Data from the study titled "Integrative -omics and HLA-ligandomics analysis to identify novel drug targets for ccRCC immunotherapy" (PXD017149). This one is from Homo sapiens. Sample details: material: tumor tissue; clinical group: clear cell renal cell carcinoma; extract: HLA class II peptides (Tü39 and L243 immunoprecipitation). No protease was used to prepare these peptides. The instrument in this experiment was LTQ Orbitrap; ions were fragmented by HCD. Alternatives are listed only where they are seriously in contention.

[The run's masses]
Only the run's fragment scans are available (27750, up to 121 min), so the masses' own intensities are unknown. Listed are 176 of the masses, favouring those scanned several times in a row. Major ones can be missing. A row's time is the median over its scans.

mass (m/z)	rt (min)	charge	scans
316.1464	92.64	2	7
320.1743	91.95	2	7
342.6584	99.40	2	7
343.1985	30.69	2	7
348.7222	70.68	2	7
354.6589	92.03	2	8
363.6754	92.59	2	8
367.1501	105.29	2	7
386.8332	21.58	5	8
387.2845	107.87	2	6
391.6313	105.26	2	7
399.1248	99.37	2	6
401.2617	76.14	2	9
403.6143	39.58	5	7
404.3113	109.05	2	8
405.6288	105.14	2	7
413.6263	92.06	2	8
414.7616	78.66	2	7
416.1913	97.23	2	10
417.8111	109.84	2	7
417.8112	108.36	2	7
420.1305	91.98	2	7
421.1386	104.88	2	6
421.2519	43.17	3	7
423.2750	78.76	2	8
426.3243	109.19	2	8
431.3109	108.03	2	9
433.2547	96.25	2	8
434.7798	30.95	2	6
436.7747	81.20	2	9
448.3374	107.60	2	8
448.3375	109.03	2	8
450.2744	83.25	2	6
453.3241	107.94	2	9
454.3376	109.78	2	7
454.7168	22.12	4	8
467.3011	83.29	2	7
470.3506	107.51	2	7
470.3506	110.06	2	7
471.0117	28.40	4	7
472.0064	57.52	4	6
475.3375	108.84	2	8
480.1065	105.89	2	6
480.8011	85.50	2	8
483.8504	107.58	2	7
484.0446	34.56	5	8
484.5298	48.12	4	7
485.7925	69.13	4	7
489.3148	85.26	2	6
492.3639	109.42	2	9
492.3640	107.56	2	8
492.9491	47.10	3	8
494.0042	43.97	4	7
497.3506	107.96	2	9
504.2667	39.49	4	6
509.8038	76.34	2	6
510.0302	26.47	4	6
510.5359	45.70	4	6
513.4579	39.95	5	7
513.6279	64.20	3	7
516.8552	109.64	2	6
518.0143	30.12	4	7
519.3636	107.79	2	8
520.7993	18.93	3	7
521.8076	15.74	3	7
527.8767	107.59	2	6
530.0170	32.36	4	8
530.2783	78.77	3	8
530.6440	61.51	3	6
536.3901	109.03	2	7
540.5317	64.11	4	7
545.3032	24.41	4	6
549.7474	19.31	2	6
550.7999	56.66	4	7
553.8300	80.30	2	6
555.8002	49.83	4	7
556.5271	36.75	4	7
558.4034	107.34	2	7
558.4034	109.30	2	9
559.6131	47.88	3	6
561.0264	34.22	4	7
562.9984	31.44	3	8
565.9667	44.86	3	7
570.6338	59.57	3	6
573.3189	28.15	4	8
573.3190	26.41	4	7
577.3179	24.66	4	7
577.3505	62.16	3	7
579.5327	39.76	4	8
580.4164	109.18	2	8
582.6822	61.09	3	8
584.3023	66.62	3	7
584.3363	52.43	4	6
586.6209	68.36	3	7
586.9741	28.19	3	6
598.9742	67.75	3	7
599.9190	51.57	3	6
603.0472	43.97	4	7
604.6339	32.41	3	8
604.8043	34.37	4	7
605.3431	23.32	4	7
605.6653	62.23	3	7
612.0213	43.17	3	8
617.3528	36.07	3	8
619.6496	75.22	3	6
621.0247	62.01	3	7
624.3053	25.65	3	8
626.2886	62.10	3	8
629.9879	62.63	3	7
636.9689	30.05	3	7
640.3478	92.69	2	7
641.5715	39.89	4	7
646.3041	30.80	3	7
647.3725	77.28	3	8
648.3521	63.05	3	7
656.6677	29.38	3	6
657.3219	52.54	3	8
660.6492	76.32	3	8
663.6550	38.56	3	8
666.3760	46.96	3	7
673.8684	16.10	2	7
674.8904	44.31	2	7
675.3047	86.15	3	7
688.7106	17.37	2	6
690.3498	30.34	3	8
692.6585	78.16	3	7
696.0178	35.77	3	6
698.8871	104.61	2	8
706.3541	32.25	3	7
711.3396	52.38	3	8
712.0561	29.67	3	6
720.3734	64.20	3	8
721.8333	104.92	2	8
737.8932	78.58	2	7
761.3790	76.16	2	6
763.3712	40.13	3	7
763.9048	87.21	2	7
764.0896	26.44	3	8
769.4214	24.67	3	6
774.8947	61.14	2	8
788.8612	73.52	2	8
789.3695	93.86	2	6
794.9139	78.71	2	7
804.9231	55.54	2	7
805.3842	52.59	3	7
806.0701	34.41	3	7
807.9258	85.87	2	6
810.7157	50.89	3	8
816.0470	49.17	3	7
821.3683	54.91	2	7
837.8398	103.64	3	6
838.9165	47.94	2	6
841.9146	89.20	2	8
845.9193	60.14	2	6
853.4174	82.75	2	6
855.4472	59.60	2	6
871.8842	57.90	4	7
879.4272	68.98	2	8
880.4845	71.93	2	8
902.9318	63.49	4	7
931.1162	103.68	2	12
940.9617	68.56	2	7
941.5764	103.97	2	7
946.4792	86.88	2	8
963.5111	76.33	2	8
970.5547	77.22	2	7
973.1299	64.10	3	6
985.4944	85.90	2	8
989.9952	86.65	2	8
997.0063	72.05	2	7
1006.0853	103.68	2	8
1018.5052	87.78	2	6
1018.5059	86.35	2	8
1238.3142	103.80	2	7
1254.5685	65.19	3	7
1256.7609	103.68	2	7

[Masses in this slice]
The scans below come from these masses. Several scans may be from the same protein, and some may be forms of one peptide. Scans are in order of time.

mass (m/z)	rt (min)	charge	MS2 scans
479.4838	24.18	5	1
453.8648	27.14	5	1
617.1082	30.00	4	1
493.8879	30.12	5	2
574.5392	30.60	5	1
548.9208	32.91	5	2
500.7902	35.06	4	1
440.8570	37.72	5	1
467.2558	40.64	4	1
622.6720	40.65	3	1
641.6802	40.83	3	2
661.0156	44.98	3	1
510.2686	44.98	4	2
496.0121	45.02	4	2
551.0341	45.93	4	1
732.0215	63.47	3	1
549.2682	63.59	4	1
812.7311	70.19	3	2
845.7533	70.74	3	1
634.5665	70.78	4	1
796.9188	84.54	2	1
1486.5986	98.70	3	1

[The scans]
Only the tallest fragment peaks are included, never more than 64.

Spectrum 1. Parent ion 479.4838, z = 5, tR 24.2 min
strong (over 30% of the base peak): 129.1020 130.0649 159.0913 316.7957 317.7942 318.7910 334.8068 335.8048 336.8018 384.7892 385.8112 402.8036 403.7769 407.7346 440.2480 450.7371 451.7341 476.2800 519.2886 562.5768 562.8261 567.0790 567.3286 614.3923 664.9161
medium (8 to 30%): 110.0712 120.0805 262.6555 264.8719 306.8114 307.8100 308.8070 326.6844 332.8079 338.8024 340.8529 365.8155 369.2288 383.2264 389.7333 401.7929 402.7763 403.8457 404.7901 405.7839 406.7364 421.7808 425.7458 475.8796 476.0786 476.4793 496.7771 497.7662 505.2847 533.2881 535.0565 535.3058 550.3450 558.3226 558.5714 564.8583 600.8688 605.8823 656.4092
Leading candidate: RNPRQINWTVLYRRKHKK [0.90]
Ions assigned: 110.0712 -> immonium H | 129.1020 -> y1-H2O | 159.0913 -> immonium W | 262.6555 -> b4^2 | 326.6844 -> b5^2 | 383.2264 -> b6^2 | 440.2480 -> b7^2 | 475.8796 -> precursor-H2O^5 | 476.0786 -> precursor-NH3^5 | 476.2800 -> precursor-NH3^5 13C | 476.4793 -> precursor-NH3^5 13C2 | 533.2881 -> b8^2 | 564.8583 -> y8^2 | 605.8823 -> y9-NH3^2 | 614.3923 -> y9^2 | 656.4092 -> y10-NH3^2 | 664.9161 -> y10^2

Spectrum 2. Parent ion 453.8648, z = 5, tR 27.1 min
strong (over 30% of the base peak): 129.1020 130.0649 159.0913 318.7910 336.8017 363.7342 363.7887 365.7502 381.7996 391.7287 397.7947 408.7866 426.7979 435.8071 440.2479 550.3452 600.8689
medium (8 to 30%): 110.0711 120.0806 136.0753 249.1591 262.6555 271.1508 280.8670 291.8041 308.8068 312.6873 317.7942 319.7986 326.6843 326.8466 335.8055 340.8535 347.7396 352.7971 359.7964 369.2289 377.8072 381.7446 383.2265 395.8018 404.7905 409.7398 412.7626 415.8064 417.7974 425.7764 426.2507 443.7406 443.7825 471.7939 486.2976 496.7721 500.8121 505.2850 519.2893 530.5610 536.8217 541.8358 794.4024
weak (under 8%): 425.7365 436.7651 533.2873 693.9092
Against scan 1, the neutral mass is about 128.09 Da lighter. Shared peaks include that scan's b4^2, b5^2, b6^2, b7^2 and b8^2. Moved by the same mass, divided by the ion's charge: that scan's y8^2 to 500.8121 (y7^2 here), y9^2 to 550.3452 (y8^2 here), y10^2 to 600.8689 (y9^2 here).
Leading candidate: RNPRQINWTVLYRRKHK [0.99]
Ions assigned: 110.0711 -> immonium H | 129.1020 -> y1-H2O | 136.0753 -> immonium Y | 159.0913 -> immonium W | 262.6555 -> b4^2 | 271.1508 -> b2 | 326.6843 -> b5^2 | 383.2265 -> b6^2 | 440.2479 -> b7^2 | 500.8121 -> y7^2 | 533.2873 -> b8^2 | 541.8358 -> y8-NH3^2 | 550.3452 -> y8^2 | 600.8689 -> y9^2 | 693.9092 -> y10^2

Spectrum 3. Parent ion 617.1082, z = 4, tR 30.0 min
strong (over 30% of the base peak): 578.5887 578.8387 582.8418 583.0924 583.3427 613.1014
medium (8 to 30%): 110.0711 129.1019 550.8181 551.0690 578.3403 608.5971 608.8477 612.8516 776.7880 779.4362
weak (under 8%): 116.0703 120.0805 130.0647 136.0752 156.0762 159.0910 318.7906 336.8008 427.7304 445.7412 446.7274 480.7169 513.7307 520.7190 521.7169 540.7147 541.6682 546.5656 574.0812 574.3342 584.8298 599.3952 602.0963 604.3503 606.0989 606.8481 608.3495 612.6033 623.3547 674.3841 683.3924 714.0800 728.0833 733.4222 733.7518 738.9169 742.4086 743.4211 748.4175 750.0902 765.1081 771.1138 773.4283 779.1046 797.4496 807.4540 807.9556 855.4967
Leading candidate: LSKRNPRQINWTVLYRRKH [0.90]
Ions assigned: 110.0711 -> immonium H | 136.0752 -> immonium Y | 156.0762 -> y1 | 159.0910 -> immonium W | 604.3503 -> b10^2 | 612.6033 -> precursor-H2O^4 | 612.8516 -> precursor-NH3^4 | 613.1014 -> precursor-NH3^4 13C | 728.0833 -> b17^3 | 738.9169 -> b12-H2O^2 | 742.4086 -> y5-NH3 | 743.4211 -> y11^2 | 797.4496 -> b13^2 | 807.4540 -> y12^2 | 807.9556 -> y12^2 13C | 855.4967 -> y6-NH3

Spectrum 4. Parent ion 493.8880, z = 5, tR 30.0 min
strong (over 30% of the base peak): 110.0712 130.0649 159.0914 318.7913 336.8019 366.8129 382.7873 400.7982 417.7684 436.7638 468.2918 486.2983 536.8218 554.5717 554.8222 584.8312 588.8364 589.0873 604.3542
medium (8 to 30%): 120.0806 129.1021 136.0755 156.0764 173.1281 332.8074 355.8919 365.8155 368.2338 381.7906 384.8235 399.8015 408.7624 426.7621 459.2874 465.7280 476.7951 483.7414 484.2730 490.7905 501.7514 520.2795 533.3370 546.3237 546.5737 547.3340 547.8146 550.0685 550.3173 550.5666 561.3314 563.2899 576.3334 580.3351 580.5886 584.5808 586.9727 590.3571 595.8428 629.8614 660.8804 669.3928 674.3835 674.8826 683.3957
Leading candidate: LSKRNPRQINWTVLYRRKH [0.90]
Ions assigned: 110.0712 -> immonium H | 136.0755 -> immonium Y | 156.0764 -> y1 | 159.0914 -> immonium W | 173.1281 -> a2 | 426.7621 -> b7^2 | 436.7638 -> y6^2 | 468.2918 -> b4-NH3 | 486.2983 -> y7^2 | 490.7905 -> b8^2 | 536.8218 -> y8^2 | 547.3340 -> b9^2 | 595.8428 -> b10-NH3^2 | 604.3542 -> b10^2 | 629.8614 -> y9^2

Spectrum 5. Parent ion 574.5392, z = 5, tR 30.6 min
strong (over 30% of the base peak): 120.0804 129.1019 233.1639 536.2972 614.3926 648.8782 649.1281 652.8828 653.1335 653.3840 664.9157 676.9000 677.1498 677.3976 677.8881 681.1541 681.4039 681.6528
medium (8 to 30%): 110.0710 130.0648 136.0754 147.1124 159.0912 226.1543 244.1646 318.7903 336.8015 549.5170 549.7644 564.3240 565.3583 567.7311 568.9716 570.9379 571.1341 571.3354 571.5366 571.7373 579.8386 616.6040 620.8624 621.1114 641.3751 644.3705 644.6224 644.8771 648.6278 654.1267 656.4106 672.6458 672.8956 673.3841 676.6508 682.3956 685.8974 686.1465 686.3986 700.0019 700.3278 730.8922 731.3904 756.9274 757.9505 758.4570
Compared with scan 1, this peptide measures about 475.28 Da heavier. Shared peaks include scan 1's y9^2 and y10^2. Moved by the same mass, divided by the ion's charge: scan 1's b5^2 to 564.3240 (b9^2 here), b6^2 to 620.8624 (b10^2 here), b7^2 to 677.8881 (b11^2 here).
Leading candidate: FLSKRNPRQINWTVLYRRKHKK [0.90]
Ions assigned: 110.0710 -> immonium H | 120.0804 -> immonium F | 129.1019 -> y1-H2O | 136.0754 -> immonium Y | 147.1124 -> y1 | 159.0912 -> immonium W | 233.1639 -> a2 | 564.3240 -> b9^2 | 570.9379 -> precursor-H2O^5 | 571.1341 -> precursor-NH3^5 | 571.3354 -> precursor-NH3^5 13C | 571.5366 -> precursor-NH3^5 13C2 | 571.7373 -> precursor-NH3^5 13C3 | 614.3926 -> y9^2 | 620.8624 -> b10^2 | 664.9157 -> y10^2 | 677.8881 -> b11^2 | 757.9505 -> y11^2 | 758.4570 -> y11^2 13C

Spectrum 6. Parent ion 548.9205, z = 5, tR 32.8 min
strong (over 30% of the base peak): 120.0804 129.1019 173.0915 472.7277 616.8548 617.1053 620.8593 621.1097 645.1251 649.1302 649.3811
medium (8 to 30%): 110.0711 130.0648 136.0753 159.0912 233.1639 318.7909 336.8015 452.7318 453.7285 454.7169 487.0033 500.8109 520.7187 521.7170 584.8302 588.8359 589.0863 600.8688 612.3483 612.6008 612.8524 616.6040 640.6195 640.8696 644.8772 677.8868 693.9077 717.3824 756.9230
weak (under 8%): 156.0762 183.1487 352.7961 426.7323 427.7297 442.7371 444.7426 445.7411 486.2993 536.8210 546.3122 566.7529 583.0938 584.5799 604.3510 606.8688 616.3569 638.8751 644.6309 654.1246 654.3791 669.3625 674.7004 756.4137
Against scan 5, this peptide measures about 128.09 Da lighter. Recurring here: scan 5's b10^2 and b11^2. Shifted by that mass, divided by the ion's charge: scan 5's y10^2 to 600.8688 (y9^2 here), y11^2 to 693.9077 (y10^2 here).
Leading candidate: FLSKRNPRQINWTVLYRRKHK [0.60]
Ions assigned: 110.0711 -> immonium H | 120.0804 -> immonium F | 129.1019 -> y1-H2O | 136.0753 -> immonium Y | 159.0912 -> immonium W | 233.1639 -> a2 | 500.8109 -> y7^2 | 600.8688 -> y9^2 | 612.3483 -> b10-NH3^2 | 612.8524 -> b10-NH3^2 13C | 620.8593 -> b10^2 | 677.8868 -> b11^2 | 693.9077 -> y10^2

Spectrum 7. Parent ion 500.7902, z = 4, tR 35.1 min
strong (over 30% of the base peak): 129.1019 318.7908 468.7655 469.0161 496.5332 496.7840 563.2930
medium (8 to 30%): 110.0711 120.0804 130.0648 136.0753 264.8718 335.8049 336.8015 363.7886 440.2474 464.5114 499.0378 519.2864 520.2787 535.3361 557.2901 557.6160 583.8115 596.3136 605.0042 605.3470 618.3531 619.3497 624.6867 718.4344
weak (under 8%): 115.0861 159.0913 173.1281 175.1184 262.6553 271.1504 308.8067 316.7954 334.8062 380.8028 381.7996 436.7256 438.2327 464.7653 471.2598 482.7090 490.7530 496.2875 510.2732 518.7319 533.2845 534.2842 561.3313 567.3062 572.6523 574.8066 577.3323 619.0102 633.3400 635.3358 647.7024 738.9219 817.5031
Relative to scan 2, this peptide measures about 265.16 Da lighter. Shared peaks include scan 2's b2, b4^2, b7^2 and b8^2. Shifted by that mass, divided by the ion's charge: scan 2's y10^2 to 561.3313 (y8^2 here).
Leading candidate: RNPRQINWTVLYRRK [0.99]
Ions assigned: 129.1019 -> y1-H2O | 136.0753 -> immonium Y | 159.0913 -> immonium W | 262.6553 -> b4^2 | 271.1504 -> b2 | 440.2474 -> b7^2 | 496.2875 -> precursor-H2O^4 | 496.5332 -> precursor-NH3^4 | 496.7840 -> precursor-NH3^4 13C | 533.2845 -> b8^2 | 561.3313 -> y8^2 | 574.8066 -> b9-H2O^2 | 577.3323 -> y13^3 | 583.8115 -> b9^2 | 605.3470 -> y4-NH3 | 618.3531 -> y9^2 | 633.3400 -> b10^2 | 635.3358 -> b5-NH3 | 718.4344 -> y5-NH3 | 738.9219 -> y11^2 | 817.5031 -> y6-NH3

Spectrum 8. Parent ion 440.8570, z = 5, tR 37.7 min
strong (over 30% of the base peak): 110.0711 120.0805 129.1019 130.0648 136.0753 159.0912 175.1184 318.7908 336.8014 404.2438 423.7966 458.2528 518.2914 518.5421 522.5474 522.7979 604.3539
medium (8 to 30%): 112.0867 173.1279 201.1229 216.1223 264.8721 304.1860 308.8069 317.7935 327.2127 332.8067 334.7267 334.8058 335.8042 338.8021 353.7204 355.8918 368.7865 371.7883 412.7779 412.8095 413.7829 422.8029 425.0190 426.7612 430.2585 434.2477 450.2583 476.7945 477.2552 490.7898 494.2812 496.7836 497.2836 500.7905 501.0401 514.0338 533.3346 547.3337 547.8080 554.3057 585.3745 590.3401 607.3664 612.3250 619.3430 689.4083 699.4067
Compared with scan 4, this peptide measures about 265.15 Da lighter. Shared peaks include scan 4's b7^2, b8^2, b9^2 and b10^2. Shifted by that mass, divided by the ion's charge: that scan's y6^2 to 304.1860 (y4^2 here), y7^2 to 353.7204 (y5^2 here), y8^2 to 404.2438 (y6^2 here), y9^2 to 497.2836 (y7^2 here).
Leading candidate: LSKRNPRQINWTVLYRR [0.99]
Ions assigned: 112.0867 -> immonium R-NH3 | 136.0753 -> immonium Y | 159.0912 -> immonium W | 173.1279 -> a2 | 175.1184 -> y1 | 201.1229 -> b2 | 304.1860 -> y4^2 | 353.7204 -> y5^2 | 404.2438 -> y6^2 | 426.7612 -> b7^2 | 477.2552 -> y3-NH3 | 490.7898 -> b8^2 | 494.2812 -> y3 | 497.2836 -> y7^2 | 547.3337 -> b9^2 | 554.3057 -> y8^2 | 590.3401 -> y4-NH3 | 604.3539 -> b10^2 | 607.3664 -> y4 | 689.4083 -> y5-NH3

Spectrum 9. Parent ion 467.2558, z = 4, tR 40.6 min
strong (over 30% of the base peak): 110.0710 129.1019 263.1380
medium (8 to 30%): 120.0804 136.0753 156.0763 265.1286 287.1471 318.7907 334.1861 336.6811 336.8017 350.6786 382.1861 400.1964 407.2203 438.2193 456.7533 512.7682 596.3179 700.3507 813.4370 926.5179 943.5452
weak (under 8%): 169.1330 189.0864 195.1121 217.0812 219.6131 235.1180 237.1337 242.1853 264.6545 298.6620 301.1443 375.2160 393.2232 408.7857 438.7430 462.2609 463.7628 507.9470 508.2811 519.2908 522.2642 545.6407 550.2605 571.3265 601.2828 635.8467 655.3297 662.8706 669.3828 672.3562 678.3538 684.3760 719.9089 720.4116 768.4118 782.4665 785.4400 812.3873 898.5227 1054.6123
Leading candidate: GSHRYVILKSEPVHPF [0.99]
Ions assigned: 110.0710 -> immonium H | 120.0804 -> immonium F | 136.0753 -> immonium Y | 189.0864 -> SE-CO internal | 217.0812 -> SE internal | 219.6131 -> b4^2 | 235.1180 -> HP internal | 237.1337 -> VH internal | 242.1853 -> LK internal | 263.1380 -> y2 | 298.6620 -> y5^2 | 301.1443 -> b5^2 | 334.1861 -> PVH internal | 350.6786 -> b6^2 | 382.1861 -> y3-H2O | 400.1964 -> y3 | 407.2203 -> b7^2 | 438.2193 -> b4 | 463.7628 -> b8^2 | 519.2908 -> b9-NH3^2 | 571.3265 -> b10^2 | 596.3179 -> y5 | 601.2828 -> b5 | 635.8467 -> b11^2 | 672.3562 -> a6 | 684.3760 -> b12^2 | 700.3507 -> b6 | 785.4400 -> a7 | 812.3873 -> y7 | 813.4370 -> b7 | 898.5227 -> a8 | 926.5179 -> b8 | 1054.6123 -> b9

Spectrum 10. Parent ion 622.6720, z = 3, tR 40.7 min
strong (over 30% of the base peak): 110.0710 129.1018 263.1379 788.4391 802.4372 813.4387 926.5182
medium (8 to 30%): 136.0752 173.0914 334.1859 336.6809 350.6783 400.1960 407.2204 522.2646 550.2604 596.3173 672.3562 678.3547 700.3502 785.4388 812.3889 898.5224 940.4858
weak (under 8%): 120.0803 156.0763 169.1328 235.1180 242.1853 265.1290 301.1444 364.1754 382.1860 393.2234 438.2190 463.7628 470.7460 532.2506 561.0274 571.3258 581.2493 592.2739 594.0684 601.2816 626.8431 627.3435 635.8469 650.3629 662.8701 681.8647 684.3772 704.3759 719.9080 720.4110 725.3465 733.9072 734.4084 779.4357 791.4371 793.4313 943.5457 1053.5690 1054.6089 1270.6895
Same neutral mass as scan 9, at another charge and at about the same time. Shared peaks include that scan's b9, b10^2, b11^2, b12^2, y2, y3, y5 and y7.
Leading candidate: GSHRYVILKSEPVHPF [0.99]
Ions assigned: 110.0710 -> immonium H | 120.0803 -> immonium F | 136.0752 -> immonium Y | 235.1180 -> HP internal | 242.1853 -> LK internal | 263.1379 -> y2 | 301.1444 -> b5^2 | 334.1859 -> PVH internal | 350.6783 -> b6^2 | 382.1860 -> y3-H2O | 400.1960 -> y3 | 407.2204 -> b7^2 | 438.2190 -> b4 | 463.7628 -> b8^2 | 470.7460 -> y8^2 | 571.3258 -> b10^2 | 596.3173 -> y5 | 601.2816 -> b5 | 626.8431 -> b11-H2O^2 | 627.3435 -> b11-H2O^2 13C | 635.8469 -> b11^2 | 672.3562 -> a6 | 684.3772 -> b12^2 | 700.3502 -> b6 | 733.9072 -> b13^2 | 734.4084 -> b13^2 13C | 785.4388 -> a7 | 793.4313 -> b14-H2O^2 | 802.4372 -> b14^2 | 812.3889 -> y7 | 813.4387 -> b7 | 898.5224 -> a8 | 926.5182 -> b8 | 940.4858 -> y8 | 1053.5690 -> y9 | 1054.6089 -> b9 | 1270.6895 -> b11

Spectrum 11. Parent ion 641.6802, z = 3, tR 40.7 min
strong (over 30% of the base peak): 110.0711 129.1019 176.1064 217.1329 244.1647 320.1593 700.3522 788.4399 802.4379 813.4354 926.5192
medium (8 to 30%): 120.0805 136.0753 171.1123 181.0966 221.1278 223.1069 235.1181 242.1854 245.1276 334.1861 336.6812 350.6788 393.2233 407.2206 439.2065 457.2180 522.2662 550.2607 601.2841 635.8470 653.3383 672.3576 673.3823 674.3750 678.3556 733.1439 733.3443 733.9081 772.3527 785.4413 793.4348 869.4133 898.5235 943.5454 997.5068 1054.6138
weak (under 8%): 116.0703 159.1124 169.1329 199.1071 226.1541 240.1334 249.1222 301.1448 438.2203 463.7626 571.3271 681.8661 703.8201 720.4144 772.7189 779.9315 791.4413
Against scan 10, the neutral mass is about 57.02 Da heavier. Shared peaks include that scan's b7^2, b8, b8^2, b9, b10^2, b11^2, b13^2 and b14^2. Shifted by that mass: that scan's y2 to 320.1593 (y3 here), y3 to 457.2180 (y4 here), y5 to 653.3383 (y6 here), y7 to 869.4133 (y8 here), y8 to 997.5068 (y9 here).
Leading candidate: GSHRYVILKSEPVHPFG [0.99]
Ions assigned: 110.0711 -> immonium H | 120.0805 -> immonium F | 136.0753 -> immonium Y | 217.1329 -> PF-CO internal | 223.1069 -> y2 | 235.1181 -> HP internal | 242.1854 -> LK internal | 245.1276 -> PF internal | 301.1448 -> b5^2 | 320.1593 -> y3 | 334.1861 -> PVH internal | 350.6788 -> b6^2 | 407.2206 -> b7^2 | 438.2203 -> b4 | 439.2065 -> y4-H2O | 457.2180 -> y4 | 463.7626 -> b8^2 | 571.3271 -> b10^2 | 601.2841 -> b5 | 635.8470 -> b11^2 | 653.3383 -> y6 | 672.3576 -> a6 | 700.3522 -> b6 | 733.9081 -> b13^2 | 785.4413 -> a7 | 793.4348 -> b14-H2O^2 | 802.4379 -> b14^2 | 813.4354 -> b7 | 869.4133 -> y8 | 898.5235 -> a8 | 926.5192 -> b8 | 997.5068 -> y9 | 1054.6138 -> b9

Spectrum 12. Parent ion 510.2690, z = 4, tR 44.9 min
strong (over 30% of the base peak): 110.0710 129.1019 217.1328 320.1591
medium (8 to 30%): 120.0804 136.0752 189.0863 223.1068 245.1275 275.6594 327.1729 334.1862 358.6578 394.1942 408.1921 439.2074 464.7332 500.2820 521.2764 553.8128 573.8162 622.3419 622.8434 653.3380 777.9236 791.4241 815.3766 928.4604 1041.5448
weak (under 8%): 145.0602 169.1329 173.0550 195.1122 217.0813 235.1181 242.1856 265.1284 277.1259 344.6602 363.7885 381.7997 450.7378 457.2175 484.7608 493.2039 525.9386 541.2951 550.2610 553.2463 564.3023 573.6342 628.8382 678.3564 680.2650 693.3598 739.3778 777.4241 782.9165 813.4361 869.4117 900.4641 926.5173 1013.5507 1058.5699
Relative to scan 11, this peptide measures about 115.03 Da heavier. Shared peaks include scan 11's y2, y3, y4, y6 and y8. Moved by the same mass, divided by the ion's charge: scan 11's b4 to 553.2463 (b5 here), b5^2 to 358.6578 (b6^2 here), b6 to 815.3766 (b7 here), b6^2 to 408.1921 (b7^2 here), b7 to 928.4604 (b8 here).
Leading candidate: DGSHRYVILKSEPVHPFG [0.99]
Ions assigned: 110.0710 -> immonium H | 120.0804 -> immonium F | 136.0752 -> immonium Y | 145.0602 -> a2 | 173.0550 -> b2 | 189.0863 -> SE-CO internal | 217.0813 -> SE internal | 217.1328 -> PF-CO internal | 223.1068 -> y2 | 235.1181 -> HP internal | 242.1856 -> LK internal | 245.1275 -> PF internal | 277.1259 -> b5^2 | 320.1591 -> y3 | 327.1729 -> y6^2 | 334.1862 -> PVH internal | 358.6578 -> b6^2 | 408.1921 -> b7^2 | 439.2074 -> y4-H2O | 457.2175 -> y4 | 464.7332 -> b8^2 | 521.2764 -> b9^2 | 553.2463 -> b5 | 573.6342 -> b15^3 | 628.8382 -> b11^2 | 653.3380 -> y6 | 693.3598 -> b12^2 | 791.4241 -> b14^2 | 815.3766 -> b7 | 869.4117 -> y8 | 900.4641 -> a8 | 928.4604 -> b8 | 1013.5507 -> a9 | 1041.5448 -> b9

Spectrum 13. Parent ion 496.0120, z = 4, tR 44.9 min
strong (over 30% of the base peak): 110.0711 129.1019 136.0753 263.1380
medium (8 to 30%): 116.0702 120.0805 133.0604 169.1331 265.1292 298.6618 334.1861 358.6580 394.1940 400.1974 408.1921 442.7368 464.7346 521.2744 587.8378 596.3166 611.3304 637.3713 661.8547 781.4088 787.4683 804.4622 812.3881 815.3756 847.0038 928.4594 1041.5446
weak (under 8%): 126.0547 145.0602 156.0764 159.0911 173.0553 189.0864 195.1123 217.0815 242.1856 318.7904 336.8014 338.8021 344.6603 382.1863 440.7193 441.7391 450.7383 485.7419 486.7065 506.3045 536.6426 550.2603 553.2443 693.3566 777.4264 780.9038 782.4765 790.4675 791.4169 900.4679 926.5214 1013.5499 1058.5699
Against scan 12, the neutral mass is about 57.03 Da lighter. Recurring here: scan 12's b7, b7^2, b8, b8^2, b9, b9^2, b12^2 and b14^2. Moved by the same mass, divided by the ion's charge: scan 12's y3 to 263.1380 (y2 here), y4 to 400.1974 (y3 here), y6 to 596.3166 (y5 here), y6^2 to 298.6618 (y5^2 here), y8 to 812.3881 (y7 here).
Leading candidate: DGSHRYVILKSEPVHPF [0.99]
Ions assigned: 110.0711 -> immonium H | 120.0805 -> immonium F | 136.0753 -> immonium Y | 145.0602 -> a2 | 173.0553 -> b2 | 189.0864 -> SE-CO internal | 217.0815 -> SE internal | 242.1856 -> LK internal | 263.1380 -> y2 | 298.6618 -> y5^2 | 334.1861 -> PVH internal | 358.6580 -> b6^2 | 382.1863 -> y3-H2O | 400.1974 -> y3 | 408.1921 -> b7^2 | 464.7346 -> b8^2 | 521.2744 -> b9^2 | 553.2443 -> b5 | 596.3166 -> y5 | 693.3566 -> b12^2 | 791.4169 -> b14^2 | 812.3881 -> y7 | 815.3756 -> b7 | 900.4679 -> a8 | 928.4594 -> b8 | 1013.5499 -> a9 | 1041.5446 -> b9

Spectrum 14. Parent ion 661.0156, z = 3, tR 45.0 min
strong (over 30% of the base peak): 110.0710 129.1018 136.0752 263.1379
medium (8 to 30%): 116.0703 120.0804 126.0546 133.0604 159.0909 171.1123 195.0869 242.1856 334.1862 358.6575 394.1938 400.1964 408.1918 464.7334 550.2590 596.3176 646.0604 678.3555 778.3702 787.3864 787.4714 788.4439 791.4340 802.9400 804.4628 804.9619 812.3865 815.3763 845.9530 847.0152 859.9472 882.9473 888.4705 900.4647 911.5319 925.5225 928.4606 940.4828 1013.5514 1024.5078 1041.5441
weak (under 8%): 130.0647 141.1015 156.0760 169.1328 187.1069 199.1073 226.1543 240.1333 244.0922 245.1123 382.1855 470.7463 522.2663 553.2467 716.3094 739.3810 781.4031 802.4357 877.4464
The same neutral mass as scan 13, in a different charge state and at about the same time. Shared peaks include scan 13's b7^2, b8, b8^2, b9, y2, y3, y5 and y7.
Leading candidate: DGSHRYVILKSEPVHPF [0.99]
Ions assigned: 110.0710 -> immonium H | 120.0804 -> immonium F | 136.0752 -> immonium Y | 242.1856 -> LK internal | 263.1379 -> y2 | 334.1862 -> PVH internal | 358.6575 -> b6^2 | 382.1855 -> y3-H2O | 400.1964 -> y3 | 408.1918 -> b7^2 | 464.7334 -> b8^2 | 470.7463 -> y8^2 | 553.2467 -> b5 | 596.3176 -> y5 | 716.3094 -> b6 | 787.3864 -> a7 | 812.3865 -> y7 | 815.3763 -> b7 | 859.9472 -> b15^2 | 900.4647 -> a8 | 928.4606 -> b8 | 940.4828 -> y8 | 1013.5514 -> a9 | 1024.5078 -> b9-NH3 | 1041.5441 -> b9

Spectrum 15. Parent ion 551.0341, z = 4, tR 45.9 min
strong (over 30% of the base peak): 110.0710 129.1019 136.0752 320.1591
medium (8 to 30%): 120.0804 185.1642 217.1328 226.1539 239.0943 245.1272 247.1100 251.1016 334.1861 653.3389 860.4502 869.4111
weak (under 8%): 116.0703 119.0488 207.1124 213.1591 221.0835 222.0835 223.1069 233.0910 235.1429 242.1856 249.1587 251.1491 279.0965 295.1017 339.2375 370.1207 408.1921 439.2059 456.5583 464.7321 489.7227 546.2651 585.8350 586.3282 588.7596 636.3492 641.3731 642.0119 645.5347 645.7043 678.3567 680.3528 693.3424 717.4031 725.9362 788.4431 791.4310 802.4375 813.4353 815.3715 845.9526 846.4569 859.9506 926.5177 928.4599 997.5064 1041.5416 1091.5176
Relative to scan 12, this peptide measures about 163.06 Da heavier. The peaks in common include scan 12's y2, y3, y6 and y8. Moved by the same mass, divided by the ion's charge: scan 12's b7^2 to 489.7227 (b8^2 here), b8 to 1091.5176 (b9 here), b8^2 to 546.2651 (b9^2 here).
Leading candidate: YDGSHRYVILKSEPVHPFG [0.90]
Ions assigned: 110.0710 -> immonium H | 120.0804 -> immonium F | 136.0752 -> immonium Y | 185.1642 -> VI-CO internal | 213.1591 -> VI internal | 217.1328 -> PF-CO internal | 223.1069 -> y2 | 242.1856 -> LK internal | 245.1272 -> PF internal | 251.1016 -> a2 | 279.0965 -> b2 | 320.1591 -> y3 | 334.1861 -> PVH internal | 439.2059 -> y4-H2O | 489.7227 -> b8^2 | 546.2651 -> b9^2 | 653.3389 -> y6 | 869.4111 -> y8 | 997.5064 -> y9 | 1091.5176 -> b9

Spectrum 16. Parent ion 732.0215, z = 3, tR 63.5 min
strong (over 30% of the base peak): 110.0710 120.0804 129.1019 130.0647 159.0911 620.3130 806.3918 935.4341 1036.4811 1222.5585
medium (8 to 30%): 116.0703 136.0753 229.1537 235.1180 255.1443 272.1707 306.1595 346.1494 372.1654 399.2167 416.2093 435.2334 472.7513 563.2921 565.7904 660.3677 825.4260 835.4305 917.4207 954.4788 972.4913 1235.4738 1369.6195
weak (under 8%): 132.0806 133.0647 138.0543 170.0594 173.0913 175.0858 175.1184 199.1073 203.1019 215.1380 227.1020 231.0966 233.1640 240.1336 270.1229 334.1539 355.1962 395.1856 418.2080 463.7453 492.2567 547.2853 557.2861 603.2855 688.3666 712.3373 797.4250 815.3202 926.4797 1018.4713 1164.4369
Leading candidate: HPEKGYLFWTEWGQYPR [0.99]
Ions assigned: 110.0710 -> immonium H | 120.0804 -> immonium F | 136.0753 -> immonium Y | 159.0911 -> immonium W | 175.1184 -> y1 | 199.1073 -> PE-CO internal | 203.1019 -> TE-CO internal | 227.1020 -> PE internal | 231.0966 -> TE internal | 235.1180 -> b2 | 255.1443 -> y2-NH3 | 272.1707 -> y2 | 306.1595 -> FW-CO internal | 334.1539 -> FW internal | 346.1494 -> b3-H2O | 355.1962 -> PEK internal | 372.1654 -> WGQ internal | 395.1856 -> y6-NH3^2 | 418.2080 -> y3-NH3 | 435.2334 -> y3 | 492.2567 -> b4 | 563.2921 -> y4 | 603.2855 -> y5-NH3 | 620.3130 -> y5 | 688.3666 -> PEKGYL internal | 712.3373 -> b6 | 797.4250 -> a7 | 806.3918 -> y6 | 825.4260 -> b7 | 917.4207 -> y7-H2O | 935.4341 -> y7 | 954.4788 -> b8-H2O | 972.4913 -> b8 | 1018.4713 -> y8-H2O | 1036.4811 -> y8 | 1222.5585 -> y9 | 1369.6195 -> y10

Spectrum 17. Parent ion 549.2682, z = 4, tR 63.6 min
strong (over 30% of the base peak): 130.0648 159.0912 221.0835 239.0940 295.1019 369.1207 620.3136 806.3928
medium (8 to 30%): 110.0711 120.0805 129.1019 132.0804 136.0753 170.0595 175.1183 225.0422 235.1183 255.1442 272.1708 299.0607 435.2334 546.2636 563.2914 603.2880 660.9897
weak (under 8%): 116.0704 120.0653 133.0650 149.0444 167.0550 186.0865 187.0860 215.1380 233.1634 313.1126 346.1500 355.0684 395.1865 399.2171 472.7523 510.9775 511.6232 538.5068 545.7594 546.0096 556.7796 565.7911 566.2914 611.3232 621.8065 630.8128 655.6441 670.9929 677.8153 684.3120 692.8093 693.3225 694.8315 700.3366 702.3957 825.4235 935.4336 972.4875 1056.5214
The same neutral mass as scan 16, in a different charge state and at about the same time. The peaks in common include that scan's b8, y1, y2, y3, y4, y5, y6 and y7.
Leading candidate: HPEKGYLFWTEWGQYPR [0.99]
Ions assigned: 110.0711 -> immonium H | 120.0805 -> immonium F | 136.0753 -> immonium Y | 159.0912 -> immonium W | 175.1183 -> y1 | 186.0865 -> GQ internal | 235.1183 -> b2 | 255.1442 -> y2-NH3 | 272.1708 -> y2 | 346.1500 -> b3-H2O | 395.1865 -> y6-NH3^2 | 435.2334 -> y3 | 546.2636 -> y4-NH3 | 563.2914 -> y4 | 603.2880 -> y5-NH3 | 620.3136 -> y5 | 694.8315 -> b11^2 | 806.3928 -> y6 | 825.4235 -> b7 | 935.4336 -> y7 | 972.4875 -> b8

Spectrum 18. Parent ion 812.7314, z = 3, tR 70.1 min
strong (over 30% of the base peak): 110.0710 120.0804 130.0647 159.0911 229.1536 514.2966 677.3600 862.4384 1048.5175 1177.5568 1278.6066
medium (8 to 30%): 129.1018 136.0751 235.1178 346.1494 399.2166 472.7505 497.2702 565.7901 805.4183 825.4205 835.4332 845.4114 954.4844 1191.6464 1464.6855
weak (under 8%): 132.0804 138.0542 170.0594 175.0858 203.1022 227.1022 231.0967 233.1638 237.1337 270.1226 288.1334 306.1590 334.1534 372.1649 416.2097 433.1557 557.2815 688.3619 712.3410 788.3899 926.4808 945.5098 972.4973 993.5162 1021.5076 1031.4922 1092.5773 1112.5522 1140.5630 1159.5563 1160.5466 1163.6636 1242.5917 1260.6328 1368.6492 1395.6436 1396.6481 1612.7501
Against scan 17, this peptide measures about 242.13 Da heavier. Shared peaks include that scan's b2, b7 and b8. Moved by the same mass: scan 17's y2 to 514.2966 (y4 here), y3 to 677.3600 (y5 here), y4 to 805.4183 (y6 here), y5 to 862.4384 (y7 here), y6 to 1048.5175 (y8 here).
Leading candidate: HPEKGYLFWTEWGQYPRIE [0.99]
Ions assigned: 110.0710 -> immonium H | 120.0804 -> immonium F | 136.0751 -> immonium Y | 159.0911 -> immonium W | 203.1022 -> TE-CO internal | 227.1022 -> PE internal | 231.0967 -> TE internal | 235.1178 -> b2 | 270.1226 -> WT-H2O internal | 288.1334 -> WT internal | 306.1590 -> FW-CO internal | 334.1534 -> FW internal | 346.1494 -> b3-H2O | 372.1649 -> WGQ internal | 497.2702 -> y4-NH3 | 514.2966 -> y4 | 677.3600 -> y5 | 688.3619 -> PEKGYL internal | 712.3410 -> b6 | 788.3899 -> y6-NH3 | 805.4183 -> y6 | 825.4205 -> b7 | 845.4114 -> y7-NH3 | 862.4384 -> y7 | 954.4844 -> b8-H2O | 972.4973 -> b8 | 1031.4922 -> y8-NH3 | 1048.5175 -> y8 | 1140.5630 -> b9-H2O | 1159.5563 -> y9-H2O | 1177.5568 -> y9 | 1242.5917 -> b10-NH3 | 1278.6066 -> y10 | 1464.6855 -> y11

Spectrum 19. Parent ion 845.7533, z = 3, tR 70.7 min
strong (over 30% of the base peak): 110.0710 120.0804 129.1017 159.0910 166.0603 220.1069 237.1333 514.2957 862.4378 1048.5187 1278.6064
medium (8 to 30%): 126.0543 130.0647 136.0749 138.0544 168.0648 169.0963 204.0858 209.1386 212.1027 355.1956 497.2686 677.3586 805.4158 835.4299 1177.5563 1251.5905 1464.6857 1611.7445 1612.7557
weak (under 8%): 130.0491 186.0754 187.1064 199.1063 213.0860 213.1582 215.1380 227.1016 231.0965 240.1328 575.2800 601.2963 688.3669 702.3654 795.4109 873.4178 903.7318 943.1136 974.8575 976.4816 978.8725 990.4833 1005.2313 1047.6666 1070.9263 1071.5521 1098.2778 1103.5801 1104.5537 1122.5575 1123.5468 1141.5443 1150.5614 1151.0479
Relative to scan 18, this peptide measures about 99.07 Da heavier. Recurring here: that scan's y4, y5, y6, y7, y8, y9, y10 and y11. Moved by the same mass: scan 18's b8 to 1071.5521 (b9 here).
Leading candidate: VHPEKGYLFWTEWGQYPRIE [0.99]
Ions assigned: 110.0710 -> immonium H | 120.0804 -> immonium F | 130.0491 -> y1-H2O | 136.0749 -> immonium Y | 159.0910 -> immonium W | 199.1063 -> PE-CO internal | 209.1386 -> a2 | 213.0860 -> TE-H2O internal | 227.1016 -> PE internal | 231.0965 -> TE internal | 237.1333 -> b2 | 355.1956 -> PEK internal | 497.2686 -> y4-NH3 | 514.2957 -> y4 | 575.2800 -> PEKGY internal | 677.3586 -> y5 | 688.3669 -> PEKGYL internal | 805.4158 -> y6 | 862.4378 -> y7 | 1048.5187 -> y8 | 1071.5521 -> b9 | 1141.5443 -> y18-NH3^2 | 1177.5563 -> y9 | 1278.6064 -> y10 | 1464.6857 -> y11 | 1611.7445 -> y12 | 1612.7557 -> y12 13C

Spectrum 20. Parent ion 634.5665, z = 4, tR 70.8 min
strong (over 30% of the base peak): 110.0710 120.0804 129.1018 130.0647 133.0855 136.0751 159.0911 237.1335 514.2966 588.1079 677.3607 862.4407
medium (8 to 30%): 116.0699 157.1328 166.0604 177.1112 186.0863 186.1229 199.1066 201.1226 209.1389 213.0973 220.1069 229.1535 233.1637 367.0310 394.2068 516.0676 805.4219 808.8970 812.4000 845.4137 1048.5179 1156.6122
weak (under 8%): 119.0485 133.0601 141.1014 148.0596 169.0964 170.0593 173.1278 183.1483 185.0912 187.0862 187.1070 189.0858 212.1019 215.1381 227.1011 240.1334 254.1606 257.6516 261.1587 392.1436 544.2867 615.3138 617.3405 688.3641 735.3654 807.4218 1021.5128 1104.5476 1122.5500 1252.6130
The same neutral mass as scan 19, at another charge and at about the same time. Shared peaks include that scan's b2, y4, y5, y6, y7 and y8.
Leading candidate: VHPEKGYLFWTEWGQYPRIE [0.90]
Ions assigned: 110.0710 -> immonium H | 120.0804 -> immonium F | 136.0751 -> immonium Y | 148.0596 -> y1 | 159.0911 -> immonium W | 186.0863 -> GQ internal | 186.1229 -> KG internal | 199.1066 -> PE-CO internal | 209.1389 -> a2 | 227.1011 -> PE internal | 233.1637 -> LF-CO internal | 237.1335 -> b2 | 254.1606 -> PR internal | 257.6516 -> y4^2 | 261.1587 -> LF internal | 394.2068 -> y6-H2O^2 | 514.2966 -> y4 | 677.3607 -> y5 | 688.3641 -> PEKGYL internal | 735.3654 -> b12-H2O^2 | 805.4219 -> y6 | 845.4137 -> y7-NH3 | 862.4407 -> y7 | 1048.5179 -> y8

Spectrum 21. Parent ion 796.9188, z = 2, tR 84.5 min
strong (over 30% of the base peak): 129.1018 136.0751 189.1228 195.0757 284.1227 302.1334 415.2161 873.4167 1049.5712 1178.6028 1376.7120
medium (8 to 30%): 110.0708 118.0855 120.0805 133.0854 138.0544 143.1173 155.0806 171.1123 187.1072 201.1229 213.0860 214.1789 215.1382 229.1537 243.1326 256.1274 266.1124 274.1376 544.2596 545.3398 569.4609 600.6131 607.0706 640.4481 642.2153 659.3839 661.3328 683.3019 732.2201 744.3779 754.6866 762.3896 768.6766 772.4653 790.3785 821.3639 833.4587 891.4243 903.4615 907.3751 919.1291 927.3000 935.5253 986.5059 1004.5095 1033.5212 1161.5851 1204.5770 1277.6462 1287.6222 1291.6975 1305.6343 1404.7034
Leading candidate: [Acetyl]-TSALENYINRTVAV [0.99]
Ions assigned: 118.0855 -> y1 | 136.0751 -> immonium Y | 171.1123 -> y2-H2O | 189.1228 -> y2 | 201.1229 -> TV internal | 213.0860 -> b2-H2O | 215.1382 -> LE-CO internal | 243.1326 -> LE internal | 274.1376 -> a3 | 284.1227 -> b3-H2O | 302.1334 -> b3 | 415.2161 -> b4 | 544.2596 -> b5 | 545.3398 -> y5 | 659.3839 -> y6 | 772.4653 -> y7 | 821.3639 -> b7 | 935.5253 -> y8 | 1049.5712 -> y9 | 1161.5851 -> y10-NH3 | 1178.6028 -> y10 | 1204.5770 -> b10 | 1277.6462 -> a11 | 1287.6222 -> b11-H2O | 1291.6975 -> y11 | 1305.6343 -> b11 | 1376.7120 -> a12 | 1404.7034 -> b12

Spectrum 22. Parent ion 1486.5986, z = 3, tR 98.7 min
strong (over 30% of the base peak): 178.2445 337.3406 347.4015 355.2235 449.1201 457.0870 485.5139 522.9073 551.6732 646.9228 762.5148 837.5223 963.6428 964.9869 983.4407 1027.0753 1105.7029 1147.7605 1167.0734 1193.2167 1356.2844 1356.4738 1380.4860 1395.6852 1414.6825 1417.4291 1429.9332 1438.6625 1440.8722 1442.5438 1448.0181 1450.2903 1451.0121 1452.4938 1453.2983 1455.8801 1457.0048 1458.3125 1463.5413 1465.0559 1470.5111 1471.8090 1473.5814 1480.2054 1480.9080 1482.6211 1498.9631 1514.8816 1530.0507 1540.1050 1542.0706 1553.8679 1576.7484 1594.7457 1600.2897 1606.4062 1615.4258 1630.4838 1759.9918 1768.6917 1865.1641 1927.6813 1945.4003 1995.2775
Leading candidate: unknown

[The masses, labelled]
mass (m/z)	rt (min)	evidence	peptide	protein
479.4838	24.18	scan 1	RNPRQINWTVLYRRKHKK	RPL24
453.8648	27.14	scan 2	RNPRQINWTVLYRRKHK	RPL24
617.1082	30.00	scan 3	LSKRNPRQINWTVLYRRKH	RPL24
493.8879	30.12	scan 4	LSKRNPRQINWTVLYRRKH	RPL24
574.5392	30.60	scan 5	FLSKRNPRQINWTVLYRRKHKK	RPL24
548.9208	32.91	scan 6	FLSKRNPRQINWTVLYRRKHK (uncertain)	RPL24, if the peptide is right
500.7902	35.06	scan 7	RNPRQINWTVLYRRK	RPL24
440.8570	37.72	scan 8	LSKRNPRQINWTVLYRR	RPL24
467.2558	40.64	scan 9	GSHRYVILKSEPVHPF	LRP1
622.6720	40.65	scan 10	GSHRYVILKSEPVHPF	LRP1
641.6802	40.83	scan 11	GSHRYVILKSEPVHPFG	LRP1
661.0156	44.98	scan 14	DGSHRYVILKSEPVHPF	LRP1
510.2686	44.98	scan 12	DGSHRYVILKSEPVHPFG	LRP1
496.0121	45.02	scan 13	DGSHRYVILKSEPVHPF	LRP1
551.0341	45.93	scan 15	YDGSHRYVILKSEPVHPFG	LRP1
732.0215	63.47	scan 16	HPEKGYLFWTEWGQYPR	LRP1
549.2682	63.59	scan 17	HPEKGYLFWTEWGQYPR	LRP1
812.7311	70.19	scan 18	HPEKGYLFWTEWGQYPRIE	LRP1
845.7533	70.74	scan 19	VHPEKGYLFWTEWGQYPRIE	LRP1
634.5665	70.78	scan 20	VHPEKGYLFWTEWGQYPRIE	LRP1
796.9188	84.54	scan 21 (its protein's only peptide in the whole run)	[Acetyl]-TSALENYINRTVAV	LSM8 (rests on one peptide)
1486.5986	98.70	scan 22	no label	-

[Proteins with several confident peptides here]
- Scans 1, 2, 3, 4, 5, 7 and 8: 6 peptides of Large ribosomal subunit protein eL24 (RPL24, P83731). These scans cover residues 40-61 of its 157 residues. Scan 6 may belong here too.
- Scans 9, 10, 11, 12, 13, 14, 15, 16, 17, 18, 19 and 20: 8 peptides of Prolow-density lipoprotein receptor-related protein 1 (LRP1, Q07954). These scans cover residues 2015-2034 and 2406-2424 of its 4544 residues.